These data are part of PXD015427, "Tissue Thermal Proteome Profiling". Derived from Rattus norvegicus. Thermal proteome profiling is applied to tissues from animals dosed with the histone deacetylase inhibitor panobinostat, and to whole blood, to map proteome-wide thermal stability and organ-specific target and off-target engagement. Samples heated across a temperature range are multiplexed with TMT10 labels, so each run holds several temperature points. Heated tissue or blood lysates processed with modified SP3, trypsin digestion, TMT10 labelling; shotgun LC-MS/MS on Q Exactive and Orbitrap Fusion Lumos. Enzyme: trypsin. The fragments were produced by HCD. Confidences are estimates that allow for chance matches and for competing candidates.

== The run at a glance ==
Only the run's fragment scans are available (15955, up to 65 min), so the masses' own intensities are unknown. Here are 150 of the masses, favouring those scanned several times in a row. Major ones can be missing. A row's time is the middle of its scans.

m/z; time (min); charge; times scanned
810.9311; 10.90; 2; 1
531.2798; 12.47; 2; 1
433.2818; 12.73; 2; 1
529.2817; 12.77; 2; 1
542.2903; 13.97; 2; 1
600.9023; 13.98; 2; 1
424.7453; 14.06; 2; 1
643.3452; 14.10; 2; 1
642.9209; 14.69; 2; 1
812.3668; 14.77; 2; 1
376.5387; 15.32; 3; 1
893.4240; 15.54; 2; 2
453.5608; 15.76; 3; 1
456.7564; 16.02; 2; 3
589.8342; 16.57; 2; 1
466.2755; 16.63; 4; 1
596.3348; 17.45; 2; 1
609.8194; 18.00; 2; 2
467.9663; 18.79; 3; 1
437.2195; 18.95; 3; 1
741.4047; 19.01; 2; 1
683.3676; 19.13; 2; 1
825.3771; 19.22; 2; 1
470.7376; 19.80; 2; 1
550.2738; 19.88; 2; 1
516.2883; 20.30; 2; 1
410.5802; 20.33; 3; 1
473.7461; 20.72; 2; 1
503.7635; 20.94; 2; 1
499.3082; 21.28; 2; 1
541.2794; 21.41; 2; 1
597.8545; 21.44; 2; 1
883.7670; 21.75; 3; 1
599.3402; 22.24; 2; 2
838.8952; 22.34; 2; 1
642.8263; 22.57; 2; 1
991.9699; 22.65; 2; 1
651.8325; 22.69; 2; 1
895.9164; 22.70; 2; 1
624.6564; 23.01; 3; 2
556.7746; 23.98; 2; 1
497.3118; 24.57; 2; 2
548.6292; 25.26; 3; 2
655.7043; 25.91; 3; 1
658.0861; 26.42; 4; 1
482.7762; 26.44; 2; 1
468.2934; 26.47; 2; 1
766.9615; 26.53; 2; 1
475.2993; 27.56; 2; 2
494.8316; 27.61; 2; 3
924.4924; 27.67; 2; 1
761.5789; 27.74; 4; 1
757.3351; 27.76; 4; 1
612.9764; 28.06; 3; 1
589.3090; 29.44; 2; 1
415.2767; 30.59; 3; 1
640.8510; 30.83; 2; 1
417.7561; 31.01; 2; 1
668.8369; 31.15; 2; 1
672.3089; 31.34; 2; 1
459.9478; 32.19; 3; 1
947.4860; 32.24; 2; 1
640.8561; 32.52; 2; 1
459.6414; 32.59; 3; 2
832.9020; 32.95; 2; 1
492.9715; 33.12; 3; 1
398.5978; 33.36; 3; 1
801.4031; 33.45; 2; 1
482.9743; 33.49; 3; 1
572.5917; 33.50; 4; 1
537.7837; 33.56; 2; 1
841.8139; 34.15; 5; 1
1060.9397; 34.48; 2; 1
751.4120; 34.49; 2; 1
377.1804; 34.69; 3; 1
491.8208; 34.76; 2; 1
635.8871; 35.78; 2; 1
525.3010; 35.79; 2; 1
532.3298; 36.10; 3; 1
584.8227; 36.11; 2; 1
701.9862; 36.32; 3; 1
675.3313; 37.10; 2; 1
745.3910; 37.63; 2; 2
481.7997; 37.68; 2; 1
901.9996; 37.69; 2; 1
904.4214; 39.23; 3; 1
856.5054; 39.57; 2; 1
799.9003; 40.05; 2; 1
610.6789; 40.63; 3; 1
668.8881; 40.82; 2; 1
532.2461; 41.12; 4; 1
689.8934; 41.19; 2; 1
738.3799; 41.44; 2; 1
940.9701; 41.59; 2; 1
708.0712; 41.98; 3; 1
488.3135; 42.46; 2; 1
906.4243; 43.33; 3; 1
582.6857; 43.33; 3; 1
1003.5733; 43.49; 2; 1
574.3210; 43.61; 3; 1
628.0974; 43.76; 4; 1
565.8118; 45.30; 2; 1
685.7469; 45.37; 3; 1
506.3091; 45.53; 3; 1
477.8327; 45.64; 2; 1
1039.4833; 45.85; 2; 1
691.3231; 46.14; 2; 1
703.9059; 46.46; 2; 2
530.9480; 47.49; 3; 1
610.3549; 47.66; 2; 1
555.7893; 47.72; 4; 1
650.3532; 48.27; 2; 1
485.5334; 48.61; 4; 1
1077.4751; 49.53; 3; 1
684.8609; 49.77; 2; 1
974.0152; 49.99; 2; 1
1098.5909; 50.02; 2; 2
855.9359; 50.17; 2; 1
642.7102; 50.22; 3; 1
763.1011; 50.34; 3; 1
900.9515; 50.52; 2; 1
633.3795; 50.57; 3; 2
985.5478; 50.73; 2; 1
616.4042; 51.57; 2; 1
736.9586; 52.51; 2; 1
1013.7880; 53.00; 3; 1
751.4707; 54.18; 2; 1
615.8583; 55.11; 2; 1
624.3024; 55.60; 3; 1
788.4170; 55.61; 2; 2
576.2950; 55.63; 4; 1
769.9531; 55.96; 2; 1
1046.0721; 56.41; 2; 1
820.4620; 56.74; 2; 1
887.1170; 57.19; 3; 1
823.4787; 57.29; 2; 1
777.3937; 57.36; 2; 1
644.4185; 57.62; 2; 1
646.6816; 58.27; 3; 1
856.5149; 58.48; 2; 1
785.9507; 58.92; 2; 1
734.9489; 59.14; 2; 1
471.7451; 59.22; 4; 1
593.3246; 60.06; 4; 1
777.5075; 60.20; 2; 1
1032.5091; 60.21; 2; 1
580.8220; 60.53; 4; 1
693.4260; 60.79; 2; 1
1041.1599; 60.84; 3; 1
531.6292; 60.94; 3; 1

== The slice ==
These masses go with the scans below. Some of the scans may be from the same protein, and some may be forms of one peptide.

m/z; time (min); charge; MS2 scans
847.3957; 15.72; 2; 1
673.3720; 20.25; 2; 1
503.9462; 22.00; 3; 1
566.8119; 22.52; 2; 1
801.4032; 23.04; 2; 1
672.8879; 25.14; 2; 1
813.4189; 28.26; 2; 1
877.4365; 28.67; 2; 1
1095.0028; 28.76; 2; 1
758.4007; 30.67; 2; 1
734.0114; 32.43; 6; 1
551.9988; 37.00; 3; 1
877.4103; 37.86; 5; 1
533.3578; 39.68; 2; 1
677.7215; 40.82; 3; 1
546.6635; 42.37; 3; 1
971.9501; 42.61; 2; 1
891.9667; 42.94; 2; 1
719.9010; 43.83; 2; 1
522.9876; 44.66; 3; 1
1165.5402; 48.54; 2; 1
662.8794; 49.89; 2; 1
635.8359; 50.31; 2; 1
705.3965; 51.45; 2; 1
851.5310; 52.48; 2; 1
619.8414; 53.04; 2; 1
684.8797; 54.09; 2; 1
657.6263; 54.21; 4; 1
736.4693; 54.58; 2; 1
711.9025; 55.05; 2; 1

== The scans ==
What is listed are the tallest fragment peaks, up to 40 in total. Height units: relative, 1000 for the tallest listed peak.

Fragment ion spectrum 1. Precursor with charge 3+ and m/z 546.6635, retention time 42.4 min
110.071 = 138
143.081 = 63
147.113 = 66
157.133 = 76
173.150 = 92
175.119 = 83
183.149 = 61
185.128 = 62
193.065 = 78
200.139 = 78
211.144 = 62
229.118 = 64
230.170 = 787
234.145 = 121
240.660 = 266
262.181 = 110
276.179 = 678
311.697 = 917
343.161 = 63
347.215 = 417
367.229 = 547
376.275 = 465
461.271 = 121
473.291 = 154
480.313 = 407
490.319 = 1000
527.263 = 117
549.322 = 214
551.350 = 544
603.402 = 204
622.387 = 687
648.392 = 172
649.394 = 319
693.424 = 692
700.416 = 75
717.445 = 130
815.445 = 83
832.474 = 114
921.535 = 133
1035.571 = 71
Peak annotations: immonium H at 110.071, internal AA at 143.081, internal LA-CO at 157.133, internal LA at 185.128, internal LD at 229.118, cleaved tag at 230.170, b2++ at 240.660, b3++ at 276.179, b4++ at 311.697, internal LDN at 343.161, b5++ at 347.215, b1 at 367.229, y1 at 376.275, b7++ at 461.271, b2 at 480.313, y2 at 490.319, b3 at 551.350, y3 at 603.402, b4 at 622.387, b5 at 693.424, y4-NH3 at 700.416, y4 at 717.445, y5-NH3 at 815.445, y5 at 832.474, b7 at 921.535, b8 at 1035.571
Possible identities:
- [TMT6plex]-HLAAALDNLNK[TMT6plex]	confident
Source protein: WASH complex subunit 5 (Washc5, A0A8I6AFP0)

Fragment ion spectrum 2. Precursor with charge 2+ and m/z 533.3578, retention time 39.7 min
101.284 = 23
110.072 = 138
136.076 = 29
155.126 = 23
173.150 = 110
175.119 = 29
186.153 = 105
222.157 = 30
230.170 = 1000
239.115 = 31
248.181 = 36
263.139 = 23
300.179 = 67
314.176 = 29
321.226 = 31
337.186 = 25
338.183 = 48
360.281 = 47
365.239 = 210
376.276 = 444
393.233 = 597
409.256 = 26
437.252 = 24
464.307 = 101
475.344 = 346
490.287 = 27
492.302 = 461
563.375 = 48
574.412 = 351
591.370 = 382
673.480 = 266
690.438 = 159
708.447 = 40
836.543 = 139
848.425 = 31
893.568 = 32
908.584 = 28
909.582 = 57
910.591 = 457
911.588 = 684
Peak annotations: nothing assigned
Possible identities: no reliable match

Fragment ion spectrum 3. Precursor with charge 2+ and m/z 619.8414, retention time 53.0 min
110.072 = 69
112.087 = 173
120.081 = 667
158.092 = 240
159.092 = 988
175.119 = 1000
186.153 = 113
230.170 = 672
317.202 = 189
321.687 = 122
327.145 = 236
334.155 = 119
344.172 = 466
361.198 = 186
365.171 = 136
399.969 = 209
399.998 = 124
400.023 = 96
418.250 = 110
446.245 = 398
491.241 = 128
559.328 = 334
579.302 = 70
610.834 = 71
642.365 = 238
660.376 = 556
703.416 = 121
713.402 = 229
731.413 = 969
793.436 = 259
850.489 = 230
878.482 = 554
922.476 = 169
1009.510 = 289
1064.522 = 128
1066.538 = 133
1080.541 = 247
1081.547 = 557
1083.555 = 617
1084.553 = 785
Peak annotations: immonium R-NH3 at 112.087, immonium F at 120.081, y1-NH3 at 158.092, immonium W at 159.092, y1 at 175.119, cleaved tag at 230.170, b1 at 317.202, internal FW at 334.155, y2-NH3 at 344.172, y2 at 361.198, a2 at 418.250, b2 at 446.245, y3-NH3 at 491.241, b3 at 559.328, y4 at 579.302, precursor-H2O++ at 610.834, b4-H2O at 642.365, b4 at 660.376, a5 at 703.416, b5-H2O at 713.402, b5 at 731.413, y6 at 793.436, a6 at 850.489, b6 at 878.482, y7 at 922.476
Possible identities:
- [TMT6plex]-SELTAFWR	confident
Source protein: Guanine nucleotide exchange factor C9orf72 homolog (C9orf72, Q66HC3)

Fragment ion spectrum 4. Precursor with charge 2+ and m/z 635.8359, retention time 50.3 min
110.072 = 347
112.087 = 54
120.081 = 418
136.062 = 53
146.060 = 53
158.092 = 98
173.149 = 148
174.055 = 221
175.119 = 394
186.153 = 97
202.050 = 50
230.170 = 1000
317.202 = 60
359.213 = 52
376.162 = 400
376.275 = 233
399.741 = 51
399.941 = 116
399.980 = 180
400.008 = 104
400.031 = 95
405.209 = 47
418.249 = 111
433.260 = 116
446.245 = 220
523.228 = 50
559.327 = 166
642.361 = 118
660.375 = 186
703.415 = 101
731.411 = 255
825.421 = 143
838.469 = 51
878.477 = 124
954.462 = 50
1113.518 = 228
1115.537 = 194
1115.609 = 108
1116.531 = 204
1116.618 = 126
Relative to scan 3, this peptide measures about 31.99 Da heavier. Shared peaks include scan 3's b1, b2, b3, b4, b5, b6 and y1. Shifted by that mass: scan 3's y6 to 825.421, y7 to 954.462.
Peak annotations: immonium R-NH3 at 112.087, immonium F at 120.081, y1-NH3 at 158.092, y1 at 175.119, cleaved tag at 230.170, b1 at 317.202, y2-NH3 at 376.162, a2 at 418.249, b2 at 446.245, y3-NH3 at 523.228, b3 at 559.327, b4-H2O at 642.361, b4 at 660.375, a5 at 703.415, b5 at 731.411, y6 at 825.421, b6 at 878.477, y7 at 954.462
Possible identities:
- [TMT6plex]-SELTAFW[Dioxidation]R	fairly confident
Source protein: Guanine nucleotide exchange factor C9orf72 homolog (C9orf72, Q66HC3)

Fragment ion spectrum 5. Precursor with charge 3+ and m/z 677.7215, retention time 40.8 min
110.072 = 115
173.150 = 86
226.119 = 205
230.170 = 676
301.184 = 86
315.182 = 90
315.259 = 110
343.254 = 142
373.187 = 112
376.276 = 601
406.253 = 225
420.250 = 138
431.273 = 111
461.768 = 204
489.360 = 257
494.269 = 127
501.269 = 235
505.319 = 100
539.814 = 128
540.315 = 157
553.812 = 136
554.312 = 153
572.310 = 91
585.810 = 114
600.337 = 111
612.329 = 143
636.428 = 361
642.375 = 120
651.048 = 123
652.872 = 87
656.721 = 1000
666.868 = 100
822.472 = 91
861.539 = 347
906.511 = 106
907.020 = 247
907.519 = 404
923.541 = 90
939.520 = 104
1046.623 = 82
Peak annotations: cleaved tag at 230.170, b3++ at 315.182, internal PQF at 373.187, y1 at 376.276, b5++ at 420.250, y5++ at 431.273, y2 at 489.360, b8++ at 585.810, b3-NH3 at 612.329, y3 at 636.428, b5-NH3 at 822.472, y5 at 861.539
Possible identities:
- [TMT6plex]-NREPLM[Oxidation]PSPQFIK[TMT6plex]	confident
Source protein: Mitochondrial import receptor subunit TOM70 (Tomm70, Q75Q39)

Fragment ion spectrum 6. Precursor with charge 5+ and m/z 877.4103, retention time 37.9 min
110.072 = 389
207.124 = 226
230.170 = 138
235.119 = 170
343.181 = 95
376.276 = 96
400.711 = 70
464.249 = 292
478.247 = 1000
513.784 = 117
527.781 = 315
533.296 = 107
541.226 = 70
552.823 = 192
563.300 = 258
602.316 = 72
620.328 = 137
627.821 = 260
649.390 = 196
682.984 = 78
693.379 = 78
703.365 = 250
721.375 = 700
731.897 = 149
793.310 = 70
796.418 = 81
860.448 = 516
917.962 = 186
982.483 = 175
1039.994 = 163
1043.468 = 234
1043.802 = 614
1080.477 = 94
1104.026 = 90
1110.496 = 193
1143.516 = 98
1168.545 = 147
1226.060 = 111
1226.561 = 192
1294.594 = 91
Peak annotations: immonium H at 110.072, internal PH-CO at 207.124, cleaved tag at 230.170, internal PH at 235.119, y1 at 376.276, b7++ at 478.247, b8++ at 527.781, b3 at 533.296, internal PAENE at 541.226, y8++ at 552.823, b9++ at 563.300, b4-H2O at 602.316, b4 at 620.328, b10++ at 627.821, y4 at 649.390, b17+++ at 682.984, a5 at 693.379, b5-H2O at 703.365, b5 at 721.375, y12++ at 731.897, y13++ at 796.418, y15++ at 860.448, y16++ at 917.962, y17++ at 982.483, y18++ at 1039.994, y27+++ at 1043.468, y27+++ M+1 at 1043.802, y19++ at 1104.026, b19-H2O++ at 1143.516, y20++ at 1168.545, y21++ at 1226.060, y21++ M+1 at 1226.561, y22++ at 1294.594
Possible identities:
- [TMT6plex]-TAMSTPHVAEPAENEHDEQDEN[Deamidated]GAEASAELRADAMAK[TMT6plex] selected as M+1	fairly confident
Source protein: Moesin (Msn, O35763)

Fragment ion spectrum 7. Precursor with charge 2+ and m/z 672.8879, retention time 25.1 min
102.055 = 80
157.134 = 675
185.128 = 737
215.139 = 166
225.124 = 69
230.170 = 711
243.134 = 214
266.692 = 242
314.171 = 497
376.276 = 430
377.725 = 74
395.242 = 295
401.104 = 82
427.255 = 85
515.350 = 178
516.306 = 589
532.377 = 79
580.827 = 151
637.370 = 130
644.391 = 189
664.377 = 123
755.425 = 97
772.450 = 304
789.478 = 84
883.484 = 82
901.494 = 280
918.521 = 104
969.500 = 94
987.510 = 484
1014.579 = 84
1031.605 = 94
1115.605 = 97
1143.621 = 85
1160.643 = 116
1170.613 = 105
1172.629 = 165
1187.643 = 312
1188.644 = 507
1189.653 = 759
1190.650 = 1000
Peak annotations: immonium E at 102.055, a2 at 157.134, b2 at 185.128, internal LE-CO at 215.139, internal LE-H2O at 225.124, cleaved tag at 230.170, internal LE at 243.134, b3 at 314.171, y1 at 376.276, y4++ at 395.242, b4 at 427.255, y2-NH3 at 515.350, y6++ at 516.306, y2 at 532.377, y7++ at 580.827, y8++ at 637.370, y3-NH3 at 644.391, precursor-NH3++ at 664.377, y4-NH3 at 772.450, y4 at 789.478, y5-NH3 at 901.494, y5 at 918.521, b8 at 969.500, y6-NH3 at 1014.579, y6 at 1031.605, y7-NH3 at 1143.621, y7 at 1160.643
Possible identities:
- ALELEQERK[TMT6plex]	confident
Source protein: Moesin (Msn, O35763)

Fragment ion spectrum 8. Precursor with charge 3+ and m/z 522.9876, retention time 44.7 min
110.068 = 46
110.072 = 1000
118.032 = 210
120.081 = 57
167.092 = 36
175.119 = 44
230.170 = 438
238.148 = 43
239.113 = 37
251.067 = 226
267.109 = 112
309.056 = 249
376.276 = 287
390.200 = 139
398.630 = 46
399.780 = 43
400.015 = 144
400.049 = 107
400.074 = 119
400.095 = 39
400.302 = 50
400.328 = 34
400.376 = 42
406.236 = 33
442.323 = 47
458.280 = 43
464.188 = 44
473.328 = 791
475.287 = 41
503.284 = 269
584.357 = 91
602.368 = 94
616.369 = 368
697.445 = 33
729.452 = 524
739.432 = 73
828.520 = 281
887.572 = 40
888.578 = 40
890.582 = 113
Peak annotations: immonium H at 110.072, cleaved tag at 230.170, internal HE-CO at 239.113, internal HE at 267.109, y1 at 376.276, b1 at 390.200, y2 at 473.328, a2 at 475.287, b2 at 503.284, y3-H2O at 584.357, y3 at 602.368, b3 at 616.369, b4 at 729.452, y4 at 739.432, b5 at 828.520
Possible identities:
- [TMT6plex]-C[Carbamidomethyl]LLLVHEPK[TMT6plex]	confident
Source protein: Kinesin-like protein KIF2C (Kif2c, Q62909)

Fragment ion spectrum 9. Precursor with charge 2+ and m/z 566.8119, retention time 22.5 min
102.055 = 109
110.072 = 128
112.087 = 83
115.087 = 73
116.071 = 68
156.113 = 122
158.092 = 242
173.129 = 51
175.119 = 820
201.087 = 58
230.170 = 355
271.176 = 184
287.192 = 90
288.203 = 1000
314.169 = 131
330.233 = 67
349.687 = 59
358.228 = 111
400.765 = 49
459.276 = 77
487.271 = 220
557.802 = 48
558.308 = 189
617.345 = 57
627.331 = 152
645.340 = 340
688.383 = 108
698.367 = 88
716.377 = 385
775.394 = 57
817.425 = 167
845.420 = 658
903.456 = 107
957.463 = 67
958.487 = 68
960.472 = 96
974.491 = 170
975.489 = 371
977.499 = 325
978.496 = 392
Peak annotations: immonium E at 102.055, immonium R-NH3 at 112.087, y1-NH3 at 158.092, y1 at 175.119, internal AE at 201.087, cleaved tag at 230.170, y2-NH3 at 271.176, b1 at 287.192, y2 at 288.203, internal AEL at 314.169, a2 at 330.233, b2 at 358.228, a3 at 459.276, b3 at 487.271, precursor-H2O++ at 557.802, b4 at 558.308, a5 at 617.345, b5-H2O at 627.331, b5 at 645.340, a6 at 688.383, b6-H2O at 698.367, b6 at 716.377, y7 at 775.394, a7 at 817.425, b7 at 845.420
Possible identities:
- [TMT6plex]-GAEASAELR	confident
Source protein: Moesin (Msn, O35763)

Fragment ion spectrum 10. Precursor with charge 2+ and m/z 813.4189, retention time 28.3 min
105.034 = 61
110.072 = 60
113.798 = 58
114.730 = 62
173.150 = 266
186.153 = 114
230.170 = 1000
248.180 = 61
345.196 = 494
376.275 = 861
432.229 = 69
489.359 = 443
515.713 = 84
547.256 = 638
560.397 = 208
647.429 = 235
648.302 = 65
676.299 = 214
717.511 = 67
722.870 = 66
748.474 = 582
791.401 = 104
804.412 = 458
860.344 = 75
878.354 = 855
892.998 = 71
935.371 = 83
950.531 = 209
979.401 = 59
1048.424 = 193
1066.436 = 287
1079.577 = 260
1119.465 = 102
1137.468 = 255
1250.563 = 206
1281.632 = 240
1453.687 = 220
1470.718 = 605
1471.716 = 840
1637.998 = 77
Peak annotations: cleaved tag at 230.170, b1 at 345.196, y1 at 376.275, b2 at 432.229, y2 at 489.359, b3 at 547.256, y3 at 560.397, y4 at 647.429, a4 at 648.302, b4 at 676.299, y5 at 748.474, precursor-H2O++ at 804.412, b6-H2O at 860.344, b6 at 878.354, y7 at 950.531, b7 at 979.401, b8-H2O at 1048.424, b8 at 1066.436, y8 at 1079.577, b9-H2O at 1119.465, b9 at 1137.468, b10 at 1250.563, y10 at 1281.632
Possible identities:
- [TMT6plex]-DSDESDTSALK[TMT6plex]	confident
Source protein: Dedicator of cytokinesis 11 (Dock11, A0A0G2JV16)

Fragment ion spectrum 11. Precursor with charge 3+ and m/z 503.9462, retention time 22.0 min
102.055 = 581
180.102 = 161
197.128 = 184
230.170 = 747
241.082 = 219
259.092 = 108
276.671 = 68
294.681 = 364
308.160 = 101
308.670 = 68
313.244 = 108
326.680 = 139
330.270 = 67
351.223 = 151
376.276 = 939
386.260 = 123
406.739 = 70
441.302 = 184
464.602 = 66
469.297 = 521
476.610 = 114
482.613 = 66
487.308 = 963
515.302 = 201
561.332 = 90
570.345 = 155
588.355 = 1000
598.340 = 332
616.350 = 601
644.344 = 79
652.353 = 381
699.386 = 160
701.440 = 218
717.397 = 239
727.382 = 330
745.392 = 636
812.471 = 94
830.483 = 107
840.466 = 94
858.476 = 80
Peak annotations: a1 at 102.055, cleaved tag at 230.170, internal EE-H2O at 241.082, internal EE at 259.092, y3-CH4SO++ at 294.681, y3++ at 326.680, y1 at 376.276, b2-H2O at 469.297, precursor-CH4SO+++ at 482.613, b2 at 487.308, a3 at 588.355, b3-H2O at 598.340, b3 at 616.350, y3 at 652.353, y4-CH4SO at 701.440, a4 at 717.397, b4-H2O at 727.382, b4 at 745.392, a5 at 830.483, b5-H2O at 840.466, b5 at 858.476
Possible identities:
- EK[TMT6plex]EELM[Oxidation]EK[TMT6plex]	confident
Source protein: Moesin (Msn, O35763)

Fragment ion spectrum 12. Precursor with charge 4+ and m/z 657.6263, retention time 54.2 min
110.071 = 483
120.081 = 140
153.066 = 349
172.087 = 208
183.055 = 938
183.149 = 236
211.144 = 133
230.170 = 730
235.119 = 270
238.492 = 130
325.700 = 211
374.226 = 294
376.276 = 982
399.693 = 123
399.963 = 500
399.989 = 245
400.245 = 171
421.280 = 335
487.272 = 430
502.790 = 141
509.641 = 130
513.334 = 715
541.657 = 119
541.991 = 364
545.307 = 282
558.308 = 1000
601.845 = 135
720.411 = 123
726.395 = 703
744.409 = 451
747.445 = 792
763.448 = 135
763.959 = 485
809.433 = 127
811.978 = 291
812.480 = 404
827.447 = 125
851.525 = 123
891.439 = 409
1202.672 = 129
Peak annotations: immonium H at 110.071, internal IP-CO at 183.149, internal IP at 211.144, cleaved tag at 230.170, internal PH at 235.119, y3++ at 325.700, y4++ at 374.226, y1 at 376.276, internal IPPL at 421.280, b2 at 487.272, y2 at 513.334, y12+++ at 541.657, y12+++ M+1 at 541.991, y7++ at 545.307, b3 at 558.308, y8++ at 601.845, b5-H2O at 726.395, b5 at 744.409, y4 at 747.445, y12++ at 811.978, y12++ M+1 at 812.480, b6-CH4SO at 827.447, b6 at 891.439, y8 at 1202.672
Possible identities:
- [TMT6plex]-QEAVSM[Oxidation]IPPLLLNVEPHHK[TMT6plex] selected as M+1	confident
Source protein: tRNA (cytosine(34)-C(5))-methyltransferase (Nsun2, D4A3S8)

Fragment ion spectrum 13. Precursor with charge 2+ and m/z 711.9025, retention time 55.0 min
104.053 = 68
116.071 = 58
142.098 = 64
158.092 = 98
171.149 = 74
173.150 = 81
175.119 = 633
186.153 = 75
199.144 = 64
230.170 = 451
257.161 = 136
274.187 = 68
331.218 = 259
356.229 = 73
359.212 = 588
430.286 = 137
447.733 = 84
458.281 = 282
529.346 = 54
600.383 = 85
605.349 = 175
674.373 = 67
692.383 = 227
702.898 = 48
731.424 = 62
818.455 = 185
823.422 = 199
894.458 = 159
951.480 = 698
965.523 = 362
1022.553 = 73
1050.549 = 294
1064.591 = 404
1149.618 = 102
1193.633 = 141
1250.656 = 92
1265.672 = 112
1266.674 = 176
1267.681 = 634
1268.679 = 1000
Peak annotations: immonium M at 104.053, y1-NH3 at 158.092, internal VV-CO at 171.149, y1 at 175.119, internal VV at 199.144, cleaved tag at 230.170, y2-NH3 at 257.161, y2 at 274.187, a1 at 331.218, y3-NH3 at 356.229, b1 at 359.212, a2 at 430.286, b2 at 458.281, y5 at 529.346, y6 at 600.383, b3 at 605.349, b4-H2O at 674.373, b4 at 692.383, precursor-H2O++ at 702.898, y7 at 731.424, y8 at 818.455, b5 at 823.422, b6 at 894.458, b7 at 951.480, y9 at 965.523, a8 at 1022.553, b8 at 1050.549, y10 at 1064.591, b9 at 1149.618
Possible identities:
- [TMT6plex]-EVFSMAGVVVR	confident
Source protein: Heterogeneous nuclear ribonucleoprotein M (Hnrnpm, Q62826)

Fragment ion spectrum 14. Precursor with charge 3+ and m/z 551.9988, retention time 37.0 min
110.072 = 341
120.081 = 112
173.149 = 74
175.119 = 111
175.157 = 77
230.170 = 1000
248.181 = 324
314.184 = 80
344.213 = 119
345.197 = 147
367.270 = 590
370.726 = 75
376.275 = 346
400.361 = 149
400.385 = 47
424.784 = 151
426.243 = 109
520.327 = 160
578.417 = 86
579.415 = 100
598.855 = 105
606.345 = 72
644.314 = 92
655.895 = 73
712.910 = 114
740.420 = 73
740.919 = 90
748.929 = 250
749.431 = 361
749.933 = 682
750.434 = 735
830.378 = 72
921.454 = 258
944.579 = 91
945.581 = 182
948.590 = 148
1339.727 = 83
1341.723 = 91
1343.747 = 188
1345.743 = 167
Peak annotations: immonium F at 120.081, cleaved tag at 230.170, b1 at 345.197, y2++ at 367.270, y1 at 376.275, y3++ at 424.784, y6++ at 598.855, b6 at 921.454, y4-NH3 at 945.581
Possible identities:
- [TMT6plex]-N[Deamidated]ISFNDK[TMT6plex]K[TMT6plex]	fairly confident
- [TMT6plex]-NISFN[Deamidated]DK[TMT6plex]K[TMT6plex]	doubtful
Source protein: Moesin (Msn, O35763) (or a close relative)

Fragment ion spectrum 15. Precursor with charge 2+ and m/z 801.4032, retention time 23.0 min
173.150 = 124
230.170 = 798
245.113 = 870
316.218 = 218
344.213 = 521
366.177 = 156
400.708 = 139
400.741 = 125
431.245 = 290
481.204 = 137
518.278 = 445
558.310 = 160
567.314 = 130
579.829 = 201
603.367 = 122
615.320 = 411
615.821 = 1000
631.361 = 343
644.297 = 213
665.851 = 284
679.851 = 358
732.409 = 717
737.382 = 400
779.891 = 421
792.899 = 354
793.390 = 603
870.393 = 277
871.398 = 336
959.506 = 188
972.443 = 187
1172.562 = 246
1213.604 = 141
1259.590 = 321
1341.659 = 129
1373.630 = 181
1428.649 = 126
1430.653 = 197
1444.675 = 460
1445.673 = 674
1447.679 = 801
Peak annotations: cleaved tag at 230.170, y2 at 245.113, a1 at 316.218, b1 at 344.213, b2 at 431.245, b3 at 518.278, a4 at 603.367, b9++ at 615.320, b4 at 631.361, y5 at 644.297, b5 at 732.409, y7 at 870.393
Possible identities:
- [TMT6plex]-NSSLTPERDQPE	confident
Source protein: Cytotoxic T lymphocyte-associated protein 2 alpha (Ctla2a, D3ZHI6)

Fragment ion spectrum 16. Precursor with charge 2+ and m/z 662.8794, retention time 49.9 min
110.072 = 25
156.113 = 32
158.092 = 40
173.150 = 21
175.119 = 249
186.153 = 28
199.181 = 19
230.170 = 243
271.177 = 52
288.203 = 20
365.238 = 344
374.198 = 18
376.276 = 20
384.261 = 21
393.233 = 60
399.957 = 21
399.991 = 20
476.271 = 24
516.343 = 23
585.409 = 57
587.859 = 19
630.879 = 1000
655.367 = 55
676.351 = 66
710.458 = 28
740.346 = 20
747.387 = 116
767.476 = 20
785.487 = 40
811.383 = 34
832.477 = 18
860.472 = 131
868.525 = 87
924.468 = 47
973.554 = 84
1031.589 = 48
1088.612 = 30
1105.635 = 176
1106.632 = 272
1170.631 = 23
Peak annotations: y1-NH3 at 158.092, y1 at 175.119, cleaved tag at 230.170, y2-NH3 at 271.177, y2 at 288.203, a1 at 365.238, y3-NH3 at 384.261, b1 at 393.233, b2-CH4SO at 476.271, y5 at 585.409, precursor-CH4SO++ at 630.879, b4-CH4SO at 676.351, b4 at 740.346, b5-CH4SO at 747.387, y7-H2O at 767.476, y7 at 785.487, b5 at 811.383, b6-CH4SO at 860.472, y8-CH4SO at 868.525, b6 at 924.468, b7-CH4SO at 973.554
Possible identities:
- [TMT6plex]-YM[Oxidation]AEALLLR	confident
Source protein: Mitochondrial import receptor subunit TOM70 (Tomm70, Q75Q39)

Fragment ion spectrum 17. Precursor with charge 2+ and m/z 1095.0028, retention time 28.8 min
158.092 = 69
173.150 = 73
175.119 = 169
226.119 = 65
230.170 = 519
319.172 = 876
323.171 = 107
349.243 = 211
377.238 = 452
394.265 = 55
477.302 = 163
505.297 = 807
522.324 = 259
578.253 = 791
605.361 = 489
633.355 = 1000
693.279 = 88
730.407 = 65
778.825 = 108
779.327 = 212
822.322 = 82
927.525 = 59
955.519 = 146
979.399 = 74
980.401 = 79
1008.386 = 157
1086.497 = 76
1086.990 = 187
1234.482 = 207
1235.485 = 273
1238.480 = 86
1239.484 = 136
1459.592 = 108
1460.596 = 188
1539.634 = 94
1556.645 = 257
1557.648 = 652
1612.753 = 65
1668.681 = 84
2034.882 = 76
Peak annotations: y1-NH3 at 158.092, y1 at 175.119, internal QP at 226.119, cleaved tag at 230.170, y3 at 319.172, internal QPP at 323.171, a1 at 349.243, b1 at 377.238, a2 at 477.302, b2 at 505.297, y6 at 578.253, a3 at 605.361, b3 at 633.355, y7 at 693.279, b4 at 730.407, y15++ at 778.825, y8 at 822.322, a6 at 927.525, b6 at 955.519, y10 at 1008.386, y12 at 1234.482, y12 M+1 at 1235.485, y14 at 1459.592, y14 M+1 at 1460.596, y15 at 1556.645
Possible identities:
- [TMT6plex]-FQQPPQPEGEEDGSDGSR	confident
Source protein: tRNA (cytosine(34)-C(5))-methyltransferase (Nsun2, D4A3S8)

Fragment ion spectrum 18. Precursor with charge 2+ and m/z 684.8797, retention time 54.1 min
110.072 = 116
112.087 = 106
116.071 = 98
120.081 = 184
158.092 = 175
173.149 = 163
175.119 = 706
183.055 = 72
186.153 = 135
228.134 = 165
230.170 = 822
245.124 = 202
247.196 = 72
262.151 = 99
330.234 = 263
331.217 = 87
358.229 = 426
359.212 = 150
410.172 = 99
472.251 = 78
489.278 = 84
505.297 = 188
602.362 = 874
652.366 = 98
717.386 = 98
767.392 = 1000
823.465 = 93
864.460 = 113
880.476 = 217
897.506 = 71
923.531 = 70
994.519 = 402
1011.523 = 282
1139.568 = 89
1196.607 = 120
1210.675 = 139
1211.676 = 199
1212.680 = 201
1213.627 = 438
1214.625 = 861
Peak annotations: immonium R-NH3 at 112.087, immonium F at 120.081, y1-NH3 at 158.092, y1 at 175.119, internal IN at 228.134, cleaved tag at 230.170, y2-NH3 at 245.124, y2 at 262.151, a1 at 330.234, b1 at 358.229, internal FFD at 410.172, y4-NH3 at 472.251, y4 at 489.278, b2 at 505.297, y5 at 602.362, b3 at 652.366, y6 at 717.386, b4 at 767.392, y7 at 864.460, b5 at 880.476, b6 at 994.519, y8 at 1011.523
Possible identities:
- [TMT6plex]-QFFDINISR	confident
Source protein: mRNA-capping enzyme (Rngtt, A6IIL7)

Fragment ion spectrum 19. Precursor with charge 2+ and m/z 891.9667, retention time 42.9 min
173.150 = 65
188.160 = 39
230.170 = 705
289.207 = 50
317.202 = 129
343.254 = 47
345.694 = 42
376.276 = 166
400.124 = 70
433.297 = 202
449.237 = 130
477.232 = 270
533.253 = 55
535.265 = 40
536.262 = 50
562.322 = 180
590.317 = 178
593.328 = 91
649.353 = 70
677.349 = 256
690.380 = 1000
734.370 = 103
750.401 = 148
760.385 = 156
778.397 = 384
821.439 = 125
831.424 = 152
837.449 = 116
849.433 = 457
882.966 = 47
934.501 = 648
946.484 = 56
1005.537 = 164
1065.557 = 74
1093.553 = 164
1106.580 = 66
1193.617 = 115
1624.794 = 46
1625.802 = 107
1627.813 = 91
Peak annotations: cleaved tag at 230.170, a1 at 289.207, b1 at 317.202, y1 at 376.276, y2 at 433.297, a2 at 449.237, b2 at 477.232, a3 at 562.322, b3 at 590.317, y3 at 593.328, a4 at 649.353, b4 at 677.349, y4 at 690.380, a5 at 750.401, b5-H2O at 760.385, b5 at 778.397, a6 at 821.439, b6-H2O at 831.424, y5 at 837.449, b6 at 849.433, precursor-H2O++ at 882.966, y6 at 934.501, b7 at 946.484, y7 at 1005.537, a8 at 1065.557, b8 at 1093.553, y8 at 1106.580, y9 at 1193.617
Possible identities:
- [TMT6plex]-SC[Carbamidomethyl]LSTAPFPC[Carbamidomethyl]GK[TMT6plex]	confident
Source protein: Coagulation factor X (F10, Q63207)

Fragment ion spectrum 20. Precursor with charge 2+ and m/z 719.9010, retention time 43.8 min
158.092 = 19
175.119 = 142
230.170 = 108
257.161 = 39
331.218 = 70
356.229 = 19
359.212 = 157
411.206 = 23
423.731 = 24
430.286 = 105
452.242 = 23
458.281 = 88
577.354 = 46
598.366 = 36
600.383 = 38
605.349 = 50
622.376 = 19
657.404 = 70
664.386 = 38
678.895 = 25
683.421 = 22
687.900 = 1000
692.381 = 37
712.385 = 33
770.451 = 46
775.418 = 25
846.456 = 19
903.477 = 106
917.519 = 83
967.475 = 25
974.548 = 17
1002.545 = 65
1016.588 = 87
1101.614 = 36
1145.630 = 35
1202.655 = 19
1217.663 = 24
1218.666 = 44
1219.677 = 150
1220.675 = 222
Relative to scan 13, this peptide measures about 16.00 Da heavier. The peaks in common include scan 13's b1, b2, b3, b4, y1 and y6. Moved by the same mass: scan 13's b7 to 967.475.
Peak annotations: y1-NH3 at 158.092, y1 at 175.119, cleaved tag at 230.170, y2-NH3 at 257.161, a1 at 331.218, y3-NH3 at 356.229, b1 at 359.212, a2 at 430.286, b2 at 458.281, a3 at 577.354, y6 at 600.383, b3 at 605.349, a4 at 664.386, y7-CH4SO at 683.421, precursor-CH4SO++ at 687.900, b4 at 692.381, y8-CH4SO at 770.451, b5-CH4SO at 775.418, b6-CH4SO at 846.456, b7-CH4SO at 903.477, y9-CH4SO at 917.519, b7 at 967.475, b8-CH4SO at 1002.545, y10-CH4SO at 1016.588, b9-CH4SO at 1101.614
Possible identities:
- [TMT6plex]-EVFSM[Oxidation]AGVVVR	confident
Source protein: Heterogeneous nuclear ribonucleoprotein M (Hnrnpm, Q62826)

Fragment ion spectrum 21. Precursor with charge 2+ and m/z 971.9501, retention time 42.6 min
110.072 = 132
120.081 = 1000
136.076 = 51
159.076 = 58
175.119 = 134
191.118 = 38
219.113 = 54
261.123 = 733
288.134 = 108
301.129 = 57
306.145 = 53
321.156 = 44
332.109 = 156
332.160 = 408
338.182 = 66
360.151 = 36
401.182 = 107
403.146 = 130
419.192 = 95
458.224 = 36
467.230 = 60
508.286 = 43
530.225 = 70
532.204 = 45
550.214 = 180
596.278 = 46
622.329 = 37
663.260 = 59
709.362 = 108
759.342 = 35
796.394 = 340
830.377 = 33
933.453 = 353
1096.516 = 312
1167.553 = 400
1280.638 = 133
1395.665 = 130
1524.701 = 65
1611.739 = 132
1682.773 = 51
Peak annotations: immonium H at 110.072, immonium F at 120.081, immonium Y at 136.076, internal AS at 159.076, y1 at 175.119, internal FA-CO at 191.118, internal FA at 219.113, b2 at 261.123, internal FAS-H2O at 288.134, internal YH at 301.129, internal FAS at 306.145, y2-NH3 at 321.156, internal SED at 332.109, b3 at 332.160, y2 at 338.182, internal SSNA at 360.151, b4-H2O at 401.182, internal ASED at 403.146, b4 at 419.192, y8-H2O++ at 458.224, y8++ at 467.230, y4 at 508.286, b5-H2O at 530.225, y5 at 622.329, b6 at 663.260, y6 at 709.362, y7 at 796.394, y8 at 933.453, y9 at 1096.516, y10 at 1167.553, y11 at 1280.638, y12 at 1395.665, y13 at 1524.701, y14 at 1611.739, y15 at 1682.773
Possible identities:
- [Acetyl]-AFASEDIAYHSSNAVYR	confident
Source protein: Equilibrative nucleoside transporter 3 (Slc29a3, Q80WK7)

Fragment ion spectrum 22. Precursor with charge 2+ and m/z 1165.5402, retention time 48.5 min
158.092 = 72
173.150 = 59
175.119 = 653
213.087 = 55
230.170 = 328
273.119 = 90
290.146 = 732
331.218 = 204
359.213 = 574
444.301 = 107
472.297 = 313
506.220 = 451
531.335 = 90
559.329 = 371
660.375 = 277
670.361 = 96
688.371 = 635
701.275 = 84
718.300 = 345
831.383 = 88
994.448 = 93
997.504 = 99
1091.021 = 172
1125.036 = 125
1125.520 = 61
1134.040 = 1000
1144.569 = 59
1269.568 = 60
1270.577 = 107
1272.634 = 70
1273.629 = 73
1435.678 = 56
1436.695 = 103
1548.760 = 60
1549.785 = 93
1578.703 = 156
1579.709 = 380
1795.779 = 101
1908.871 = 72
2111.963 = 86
Peak annotations: y1-NH3 at 158.092, y1 at 175.119, internal PD at 213.087, cleaved tag at 230.170, y2-NH3 at 273.119, y2 at 290.146, a1 at 331.218, b1 at 359.213, a2 at 444.301, b2 at 472.297, y4 at 506.220, a3 at 531.335, b3 at 559.329, a4 at 660.375, b4-H2O at 670.361, b4 at 688.371, y6-NH3 at 701.275, y6 at 718.300, y7 at 831.383, y8 at 994.448, b7-CH4SO at 997.504, b8-CH4SO at 1144.569, y10 at 1269.568, b9-CH4SO at 1272.634, b9-CH4SO M+1 at 1273.629, y13-CH4SO at 1578.703, b14-NH3 at 1908.871
Possible identities:
- [TMT6plex]-ELSEPM[Oxidation]EFQYLPDTDDR	confident
Source protein: Transcription factor p65 (Rela, Q7TQN4)

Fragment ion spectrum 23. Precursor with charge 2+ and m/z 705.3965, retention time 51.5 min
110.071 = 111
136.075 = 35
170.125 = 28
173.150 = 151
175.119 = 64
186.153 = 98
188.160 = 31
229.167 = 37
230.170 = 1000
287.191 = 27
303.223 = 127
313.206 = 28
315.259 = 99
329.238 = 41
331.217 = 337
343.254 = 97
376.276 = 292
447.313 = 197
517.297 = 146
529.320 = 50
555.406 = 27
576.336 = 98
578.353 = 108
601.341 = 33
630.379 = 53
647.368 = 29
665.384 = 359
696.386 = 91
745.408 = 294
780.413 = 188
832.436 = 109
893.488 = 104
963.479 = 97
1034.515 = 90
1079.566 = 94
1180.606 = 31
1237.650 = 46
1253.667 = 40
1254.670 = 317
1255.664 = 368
Peak annotations: cleaved tag at 230.170, a1 at 303.223, b1 at 331.217, y1 at 376.276, y2 at 447.313, b2 at 517.297, y3 at 578.353, b3 at 630.379, y4-H2O at 647.368, y4 at 665.384, precursor-H2O++ at 696.386, b4 at 745.408, y5 at 780.413, b5 at 832.436, y6 at 893.488, b6 at 963.479, b7 at 1034.515, y7 at 1079.566
Possible identities:
- [TMT6plex]-TWLDSMAK[TMT6plex]	confident
Source protein: Dedicator of cytokinesis 11 (Dock11, A0A0G2JV16)

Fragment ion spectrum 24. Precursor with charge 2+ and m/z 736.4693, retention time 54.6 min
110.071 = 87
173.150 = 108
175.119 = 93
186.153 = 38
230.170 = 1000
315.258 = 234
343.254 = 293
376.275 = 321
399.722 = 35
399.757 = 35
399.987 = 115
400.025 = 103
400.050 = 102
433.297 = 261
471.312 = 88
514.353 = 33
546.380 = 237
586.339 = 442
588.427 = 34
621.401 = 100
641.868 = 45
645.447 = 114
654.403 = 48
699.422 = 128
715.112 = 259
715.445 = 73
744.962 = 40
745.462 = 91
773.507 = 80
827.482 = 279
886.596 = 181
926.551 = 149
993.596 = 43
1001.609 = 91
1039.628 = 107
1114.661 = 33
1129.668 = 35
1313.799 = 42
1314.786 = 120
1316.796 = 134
Peak annotations: cleaved tag at 230.170, a1 at 315.258, b1 at 343.254, y1 at 376.275, y2 at 433.297, b2 at 471.312, y3 at 546.380, b3 at 586.339, y4 at 645.447, b4 at 699.422, y5 at 773.507, b5 at 827.482, y6 at 886.596, b6 at 926.551, y7 at 1001.609, b7 at 1039.628, y8 at 1129.668
Possible identities:
- [TMT6plex]-LQDLQVLGK[TMT6plex]	confident
Source protein: Apolipoprotein B-100 (Apob, Q7TMA5)

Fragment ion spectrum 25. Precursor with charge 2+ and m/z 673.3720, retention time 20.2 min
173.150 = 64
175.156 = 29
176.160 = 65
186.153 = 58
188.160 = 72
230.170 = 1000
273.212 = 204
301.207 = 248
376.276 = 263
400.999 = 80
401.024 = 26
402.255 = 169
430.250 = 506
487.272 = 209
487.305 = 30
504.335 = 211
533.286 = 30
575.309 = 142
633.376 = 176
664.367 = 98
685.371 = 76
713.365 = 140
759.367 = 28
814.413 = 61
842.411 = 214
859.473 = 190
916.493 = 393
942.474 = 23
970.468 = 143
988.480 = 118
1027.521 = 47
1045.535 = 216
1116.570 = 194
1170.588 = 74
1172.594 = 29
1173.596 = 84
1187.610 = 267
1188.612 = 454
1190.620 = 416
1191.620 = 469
Peak annotations: cleaved tag at 230.170, a1 at 273.212, b1 at 301.207, y1 at 376.276, a2 at 402.255, b2 at 430.250, b3 at 487.272, y2-NH3 at 487.305, y2 at 504.335, y3 at 633.376, precursor-H2O++ at 664.367, a5 at 685.371, b5 at 713.365, a6 at 814.413, b6 at 842.411, y5 at 859.473, y6 at 916.493, a7 at 942.474, b7 at 970.468, y7-H2O at 1027.521, y7 at 1045.535
Possible identities:
- [TMT6plex]-AEGPEEQK[TMT6plex]	confident
Source protein: F-actin monooxygenase (Mical3, A0ABK0L0V3)

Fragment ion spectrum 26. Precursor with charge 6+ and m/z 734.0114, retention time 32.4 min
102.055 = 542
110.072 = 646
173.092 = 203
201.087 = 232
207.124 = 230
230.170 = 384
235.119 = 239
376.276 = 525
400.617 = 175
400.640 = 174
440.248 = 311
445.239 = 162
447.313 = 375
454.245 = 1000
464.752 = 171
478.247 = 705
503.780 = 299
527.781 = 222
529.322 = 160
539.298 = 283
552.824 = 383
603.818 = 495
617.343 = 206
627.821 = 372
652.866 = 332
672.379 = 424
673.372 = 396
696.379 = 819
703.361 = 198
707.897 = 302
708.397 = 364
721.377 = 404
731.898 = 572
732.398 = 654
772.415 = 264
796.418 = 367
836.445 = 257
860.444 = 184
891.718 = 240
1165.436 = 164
Peak annotations: immonium E at 102.055, immonium H at 110.072, internal AE-CO at 173.092, internal AE at 201.087, internal PH-CO at 207.124, cleaved tag at 230.170, internal PH at 235.119, y1 at 376.276, y2 at 447.313, b7++ at 478.247, b8++ at 527.781, y8++ at 552.824, y9++ at 617.343, b10++ at 627.821, y10++ at 652.866, y11++ at 696.379, b5-H2O at 703.361, b5 at 721.377, y12++ at 731.898, y12++ M+1 at 732.398, y13++ at 796.418, y15++ at 860.444
Possible identities:
- [TMT6plex]-TAMSTPHVAEP[Oxidation]AENEHDEQDENGAEASAELRADAMAK[TMT6plex] selected as M+2	tentative
- [TMT6plex]-TAMSTPHVAEPAENEH[Oxidation]DEQDENGAEASAELRADAMAK[TMT6plex] selected as M+2	tentative
Source protein: Moesin (Msn, O35763)

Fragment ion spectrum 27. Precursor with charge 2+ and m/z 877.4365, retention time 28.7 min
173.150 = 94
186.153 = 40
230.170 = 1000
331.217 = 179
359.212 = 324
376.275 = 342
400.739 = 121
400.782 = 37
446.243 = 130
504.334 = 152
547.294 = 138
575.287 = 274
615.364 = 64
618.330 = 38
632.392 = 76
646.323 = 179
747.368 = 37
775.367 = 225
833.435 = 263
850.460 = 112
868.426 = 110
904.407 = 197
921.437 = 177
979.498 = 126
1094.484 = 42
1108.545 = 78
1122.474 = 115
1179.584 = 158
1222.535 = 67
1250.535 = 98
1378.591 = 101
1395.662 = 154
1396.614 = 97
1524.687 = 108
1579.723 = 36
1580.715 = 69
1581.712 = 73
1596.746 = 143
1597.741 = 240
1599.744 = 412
Peak annotations: cleaved tag at 230.170, a1 at 331.217, b1 at 359.212, y1 at 376.275, b2 at 446.243, y2 at 504.334, a3 at 547.294, b3 at 575.287, y3-NH3 at 615.364, a4 at 618.330, y3 at 632.392, b4 at 646.323, a5 at 747.368, b5 at 775.367, y4-NH3 at 833.435, y4 at 850.460, precursor-H2O++ at 868.426, b6 at 904.407, y5 at 979.498, a7 at 1094.484, y6 at 1108.545, b7 at 1122.474, y7 at 1179.584, a8 at 1222.535, b8 at 1250.535, b9 at 1378.591, y9 at 1395.662
Possible identities:
- [TMT6plex]-ESEAEEW[Dioxidation]QQK[TMT6plex]	fairly confident
Source protein: a variant or close relative of Moesin (Msn, O35763)

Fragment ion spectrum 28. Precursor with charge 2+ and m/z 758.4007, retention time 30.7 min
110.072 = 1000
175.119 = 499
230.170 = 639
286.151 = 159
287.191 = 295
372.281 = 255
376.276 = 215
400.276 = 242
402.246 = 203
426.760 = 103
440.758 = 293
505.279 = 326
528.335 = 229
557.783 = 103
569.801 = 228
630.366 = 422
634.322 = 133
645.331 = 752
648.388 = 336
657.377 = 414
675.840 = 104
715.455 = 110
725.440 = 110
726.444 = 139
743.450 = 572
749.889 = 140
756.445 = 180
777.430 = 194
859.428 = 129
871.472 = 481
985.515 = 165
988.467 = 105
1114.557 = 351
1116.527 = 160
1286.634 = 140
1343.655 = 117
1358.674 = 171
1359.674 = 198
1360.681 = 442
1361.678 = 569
Peak annotations: y1 at 175.119, cleaved tag at 230.170, y2-NH3 at 286.151, b1 at 287.191, a2 at 372.281, b2 at 400.276, y3 at 402.246, b3 at 528.335, y5 at 645.331, b4 at 657.377, precursor-NH3++ at 749.889, b5 at 756.445, y7 at 859.428, b6 at 871.472, b7 at 985.515, y8 at 988.467, b8 at 1114.557, y9 at 1116.527
Possible identities:
- [TMT6plex]-GIQEVDNEVQR	confident
Source protein: ATP-binding cassette, subfamily A (ABC1), member 8a (Abca8a, D3ZCF8)

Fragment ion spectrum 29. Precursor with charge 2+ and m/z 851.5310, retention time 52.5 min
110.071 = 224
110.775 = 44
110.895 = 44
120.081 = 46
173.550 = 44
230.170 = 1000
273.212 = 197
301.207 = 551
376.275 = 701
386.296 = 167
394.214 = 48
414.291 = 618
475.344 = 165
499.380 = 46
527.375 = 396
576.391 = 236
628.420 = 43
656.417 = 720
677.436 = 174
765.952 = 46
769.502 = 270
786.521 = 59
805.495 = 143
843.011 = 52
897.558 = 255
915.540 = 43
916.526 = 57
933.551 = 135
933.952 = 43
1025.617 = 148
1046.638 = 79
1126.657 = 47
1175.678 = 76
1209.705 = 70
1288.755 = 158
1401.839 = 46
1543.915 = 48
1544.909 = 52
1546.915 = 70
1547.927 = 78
Peak annotations: cleaved tag at 230.170, a1 at 273.212, b1 at 301.207, y1 at 376.275, a2 at 386.296, b2 at 414.291, y2 at 475.344, a3 at 499.380, b3 at 527.375, y3 at 576.391, a4 at 628.420, b4 at 656.417, y4 at 677.436, b5 at 769.502, y5 at 805.495, precursor-NH3++ at 843.011, b6 at 897.558, y6-H2O at 915.540, y6-NH3 at 916.526, y6 at 933.551, b7 at 1025.617, y7 at 1046.638, b8 at 1126.657, y8 at 1175.678, b9-H2O at 1209.705, y9 at 1288.755, y10 at 1401.839
Possible identities:
- [TMT6plex]-ALLELQQTTVK[TMT6plex]	confident
Source protein: EMSY transcriptional repressor, BRCA2 interacting (Emsy, A0A8I6ATJ6)

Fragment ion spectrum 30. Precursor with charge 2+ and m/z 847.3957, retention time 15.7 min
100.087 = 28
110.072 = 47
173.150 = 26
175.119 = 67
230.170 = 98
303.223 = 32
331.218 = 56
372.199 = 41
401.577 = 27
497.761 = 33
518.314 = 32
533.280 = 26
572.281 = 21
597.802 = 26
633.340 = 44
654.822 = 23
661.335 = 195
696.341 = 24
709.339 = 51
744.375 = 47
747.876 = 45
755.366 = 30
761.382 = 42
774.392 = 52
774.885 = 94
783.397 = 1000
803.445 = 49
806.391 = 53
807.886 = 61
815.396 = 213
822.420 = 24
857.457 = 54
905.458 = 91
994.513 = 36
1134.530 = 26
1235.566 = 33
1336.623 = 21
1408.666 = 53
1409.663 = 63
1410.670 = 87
Peak annotations: immonium H at 110.072, y1 at 175.119, cleaved tag at 230.170, a1 at 303.223, b1 at 331.218, y3-CH4SO at 372.199, a3 at 518.314, y5-CH4SO at 572.281, a4 at 633.340, b4 at 661.335, y6-CH4SO at 709.339, b5-CH4SO at 744.375, precursor-CH4SO++ at 815.396, y7-CH4SO at 822.420, b6-CH4SO at 857.457, b7-CH4SO at 994.513
Possible identities:
- [TMT6plex]-TTNDM[Oxidation]IHAENM[Oxidation]R	fairly confident
Source protein: Moesin (Msn, O35763)

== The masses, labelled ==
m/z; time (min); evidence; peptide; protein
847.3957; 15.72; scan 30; [TMT6plex]-TTNDM[Oxidation]IHAENM[Oxidation]R; Msn
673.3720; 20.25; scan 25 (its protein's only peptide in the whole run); [TMT6plex]-AEGPEEQK[TMT6plex]; Mical3 (rests on one peptide)
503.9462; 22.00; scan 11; EK[TMT6plex]EELM[Oxidation]EK[TMT6plex]; Msn
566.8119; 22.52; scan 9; [TMT6plex]-GAEASAELR; Msn
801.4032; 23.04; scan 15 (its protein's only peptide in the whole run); [TMT6plex]-NSSLTPERDQPE; Ctla2a (rests on one peptide)
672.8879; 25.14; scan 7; ALELEQERK[TMT6plex]; Msn
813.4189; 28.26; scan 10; [TMT6plex]-DSDESDTSALK[TMT6plex]; Dock11
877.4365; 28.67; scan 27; [TMT6plex]-ESEAEEW[Dioxidation]QQK[TMT6plex]; a variant or close relative of Msn
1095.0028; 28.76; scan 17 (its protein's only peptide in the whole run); [TMT6plex]-FQQPPQPEGEEDGSDGSR; Nsun2 (rests on one peptide)
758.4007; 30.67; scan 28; [TMT6plex]-GIQEVDNEVQR; Abca8a
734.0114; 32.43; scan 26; [TMT6plex]-TAMSTPHVAEP[Oxidation]AENEHDEQDENGAEASAELRADAMAK[TMT6plex] selected as M+2 (site uncertain); Msn
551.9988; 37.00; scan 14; [TMT6plex]-N[Deamidated]ISFNDK[TMT6plex]K[TMT6plex] (site uncertain); Msn (or a close relative)
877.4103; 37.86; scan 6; [TMT6plex]-TAMSTPHVAEPAENEHDEQDEN[Deamidated]GAEASAELRADAMAK[TMT6plex] selected as M+1; Msn
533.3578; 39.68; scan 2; unlabelled; -
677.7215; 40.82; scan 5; [TMT6plex]-NREPLM[Oxidation]PSPQFIK[TMT6plex]; Tomm70
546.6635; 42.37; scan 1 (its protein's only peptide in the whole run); [TMT6plex]-HLAAALDNLNK[TMT6plex]; Washc5 (rests on one peptide)
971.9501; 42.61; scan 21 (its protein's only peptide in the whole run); [Acetyl]-AFASEDIAYHSSNAVYR; Slc29a3 (rests on one peptide)
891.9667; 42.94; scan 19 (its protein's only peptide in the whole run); [TMT6plex]-SC[Carbamidomethyl]LSTAPFPC[Carbamidomethyl]GK[TMT6plex]; F10 (rests on one peptide)
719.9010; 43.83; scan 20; [TMT6plex]-EVFSM[Oxidation]AGVVVR; Hnrnpm
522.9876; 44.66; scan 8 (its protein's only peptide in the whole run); [TMT6plex]-C[Carbamidomethyl]LLLVHEPK[TMT6plex]; Kif2c (rests on one peptide)
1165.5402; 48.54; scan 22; [TMT6plex]-ELSEPM[Oxidation]EFQYLPDTDDR; Rela
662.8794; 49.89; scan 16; [TMT6plex]-YM[Oxidation]AEALLLR; Tomm70
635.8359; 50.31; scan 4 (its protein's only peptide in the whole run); [TMT6plex]-SELTAFW[Dioxidation]R; C9orf72 (rests on one peptide)
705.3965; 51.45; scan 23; [TMT6plex]-TWLDSMAK[TMT6plex]; Dock11
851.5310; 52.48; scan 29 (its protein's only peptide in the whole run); [TMT6plex]-ALLELQQTTVK[TMT6plex]; Emsy (rests on one peptide)
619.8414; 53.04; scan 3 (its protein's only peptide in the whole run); [TMT6plex]-SELTAFWR; C9orf72 (rests on one peptide)
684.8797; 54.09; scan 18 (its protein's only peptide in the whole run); [TMT6plex]-QFFDINISR; Rngtt (rests on one peptide)
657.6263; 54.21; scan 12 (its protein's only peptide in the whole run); [TMT6plex]-QEAVSM[Oxidation]IPPLLLNVEPHHK[TMT6plex] selected as M+1; Nsun2 (rests on one peptide)
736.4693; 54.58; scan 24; [TMT6plex]-LQDLQVLGK[TMT6plex]; Apob
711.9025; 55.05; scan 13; [TMT6plex]-EVFSMAGVVVR; Hnrnpm

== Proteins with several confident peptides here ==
- Scans 5 and 16: 2 peptides of Mitochondrial import receptor subunit TOM70 (Tomm70, Q75Q39). These scans cover residues 248-260 and 329-337 of its 610 residues.
- Scans 6, 7, 9, 11, 14, 26, 27 and 30: 7 peptides of Moesin (Msn, O35763) or of its close relatives.
- Scans 10 and 23: 2 peptides of Dedicator of cytokinesis 11 (Dock11, A0A0G2JV16). These scans cover residues 672-682 and 1633-1640 of its 2086 residues.
- Scans 12 and 17: 2 peptides of tRNA (cytosine(34)-C(5))-methyltransferase (Nsun2, D4A3S8). These scans cover residues 35-52 and 186-204 of its 782 residues.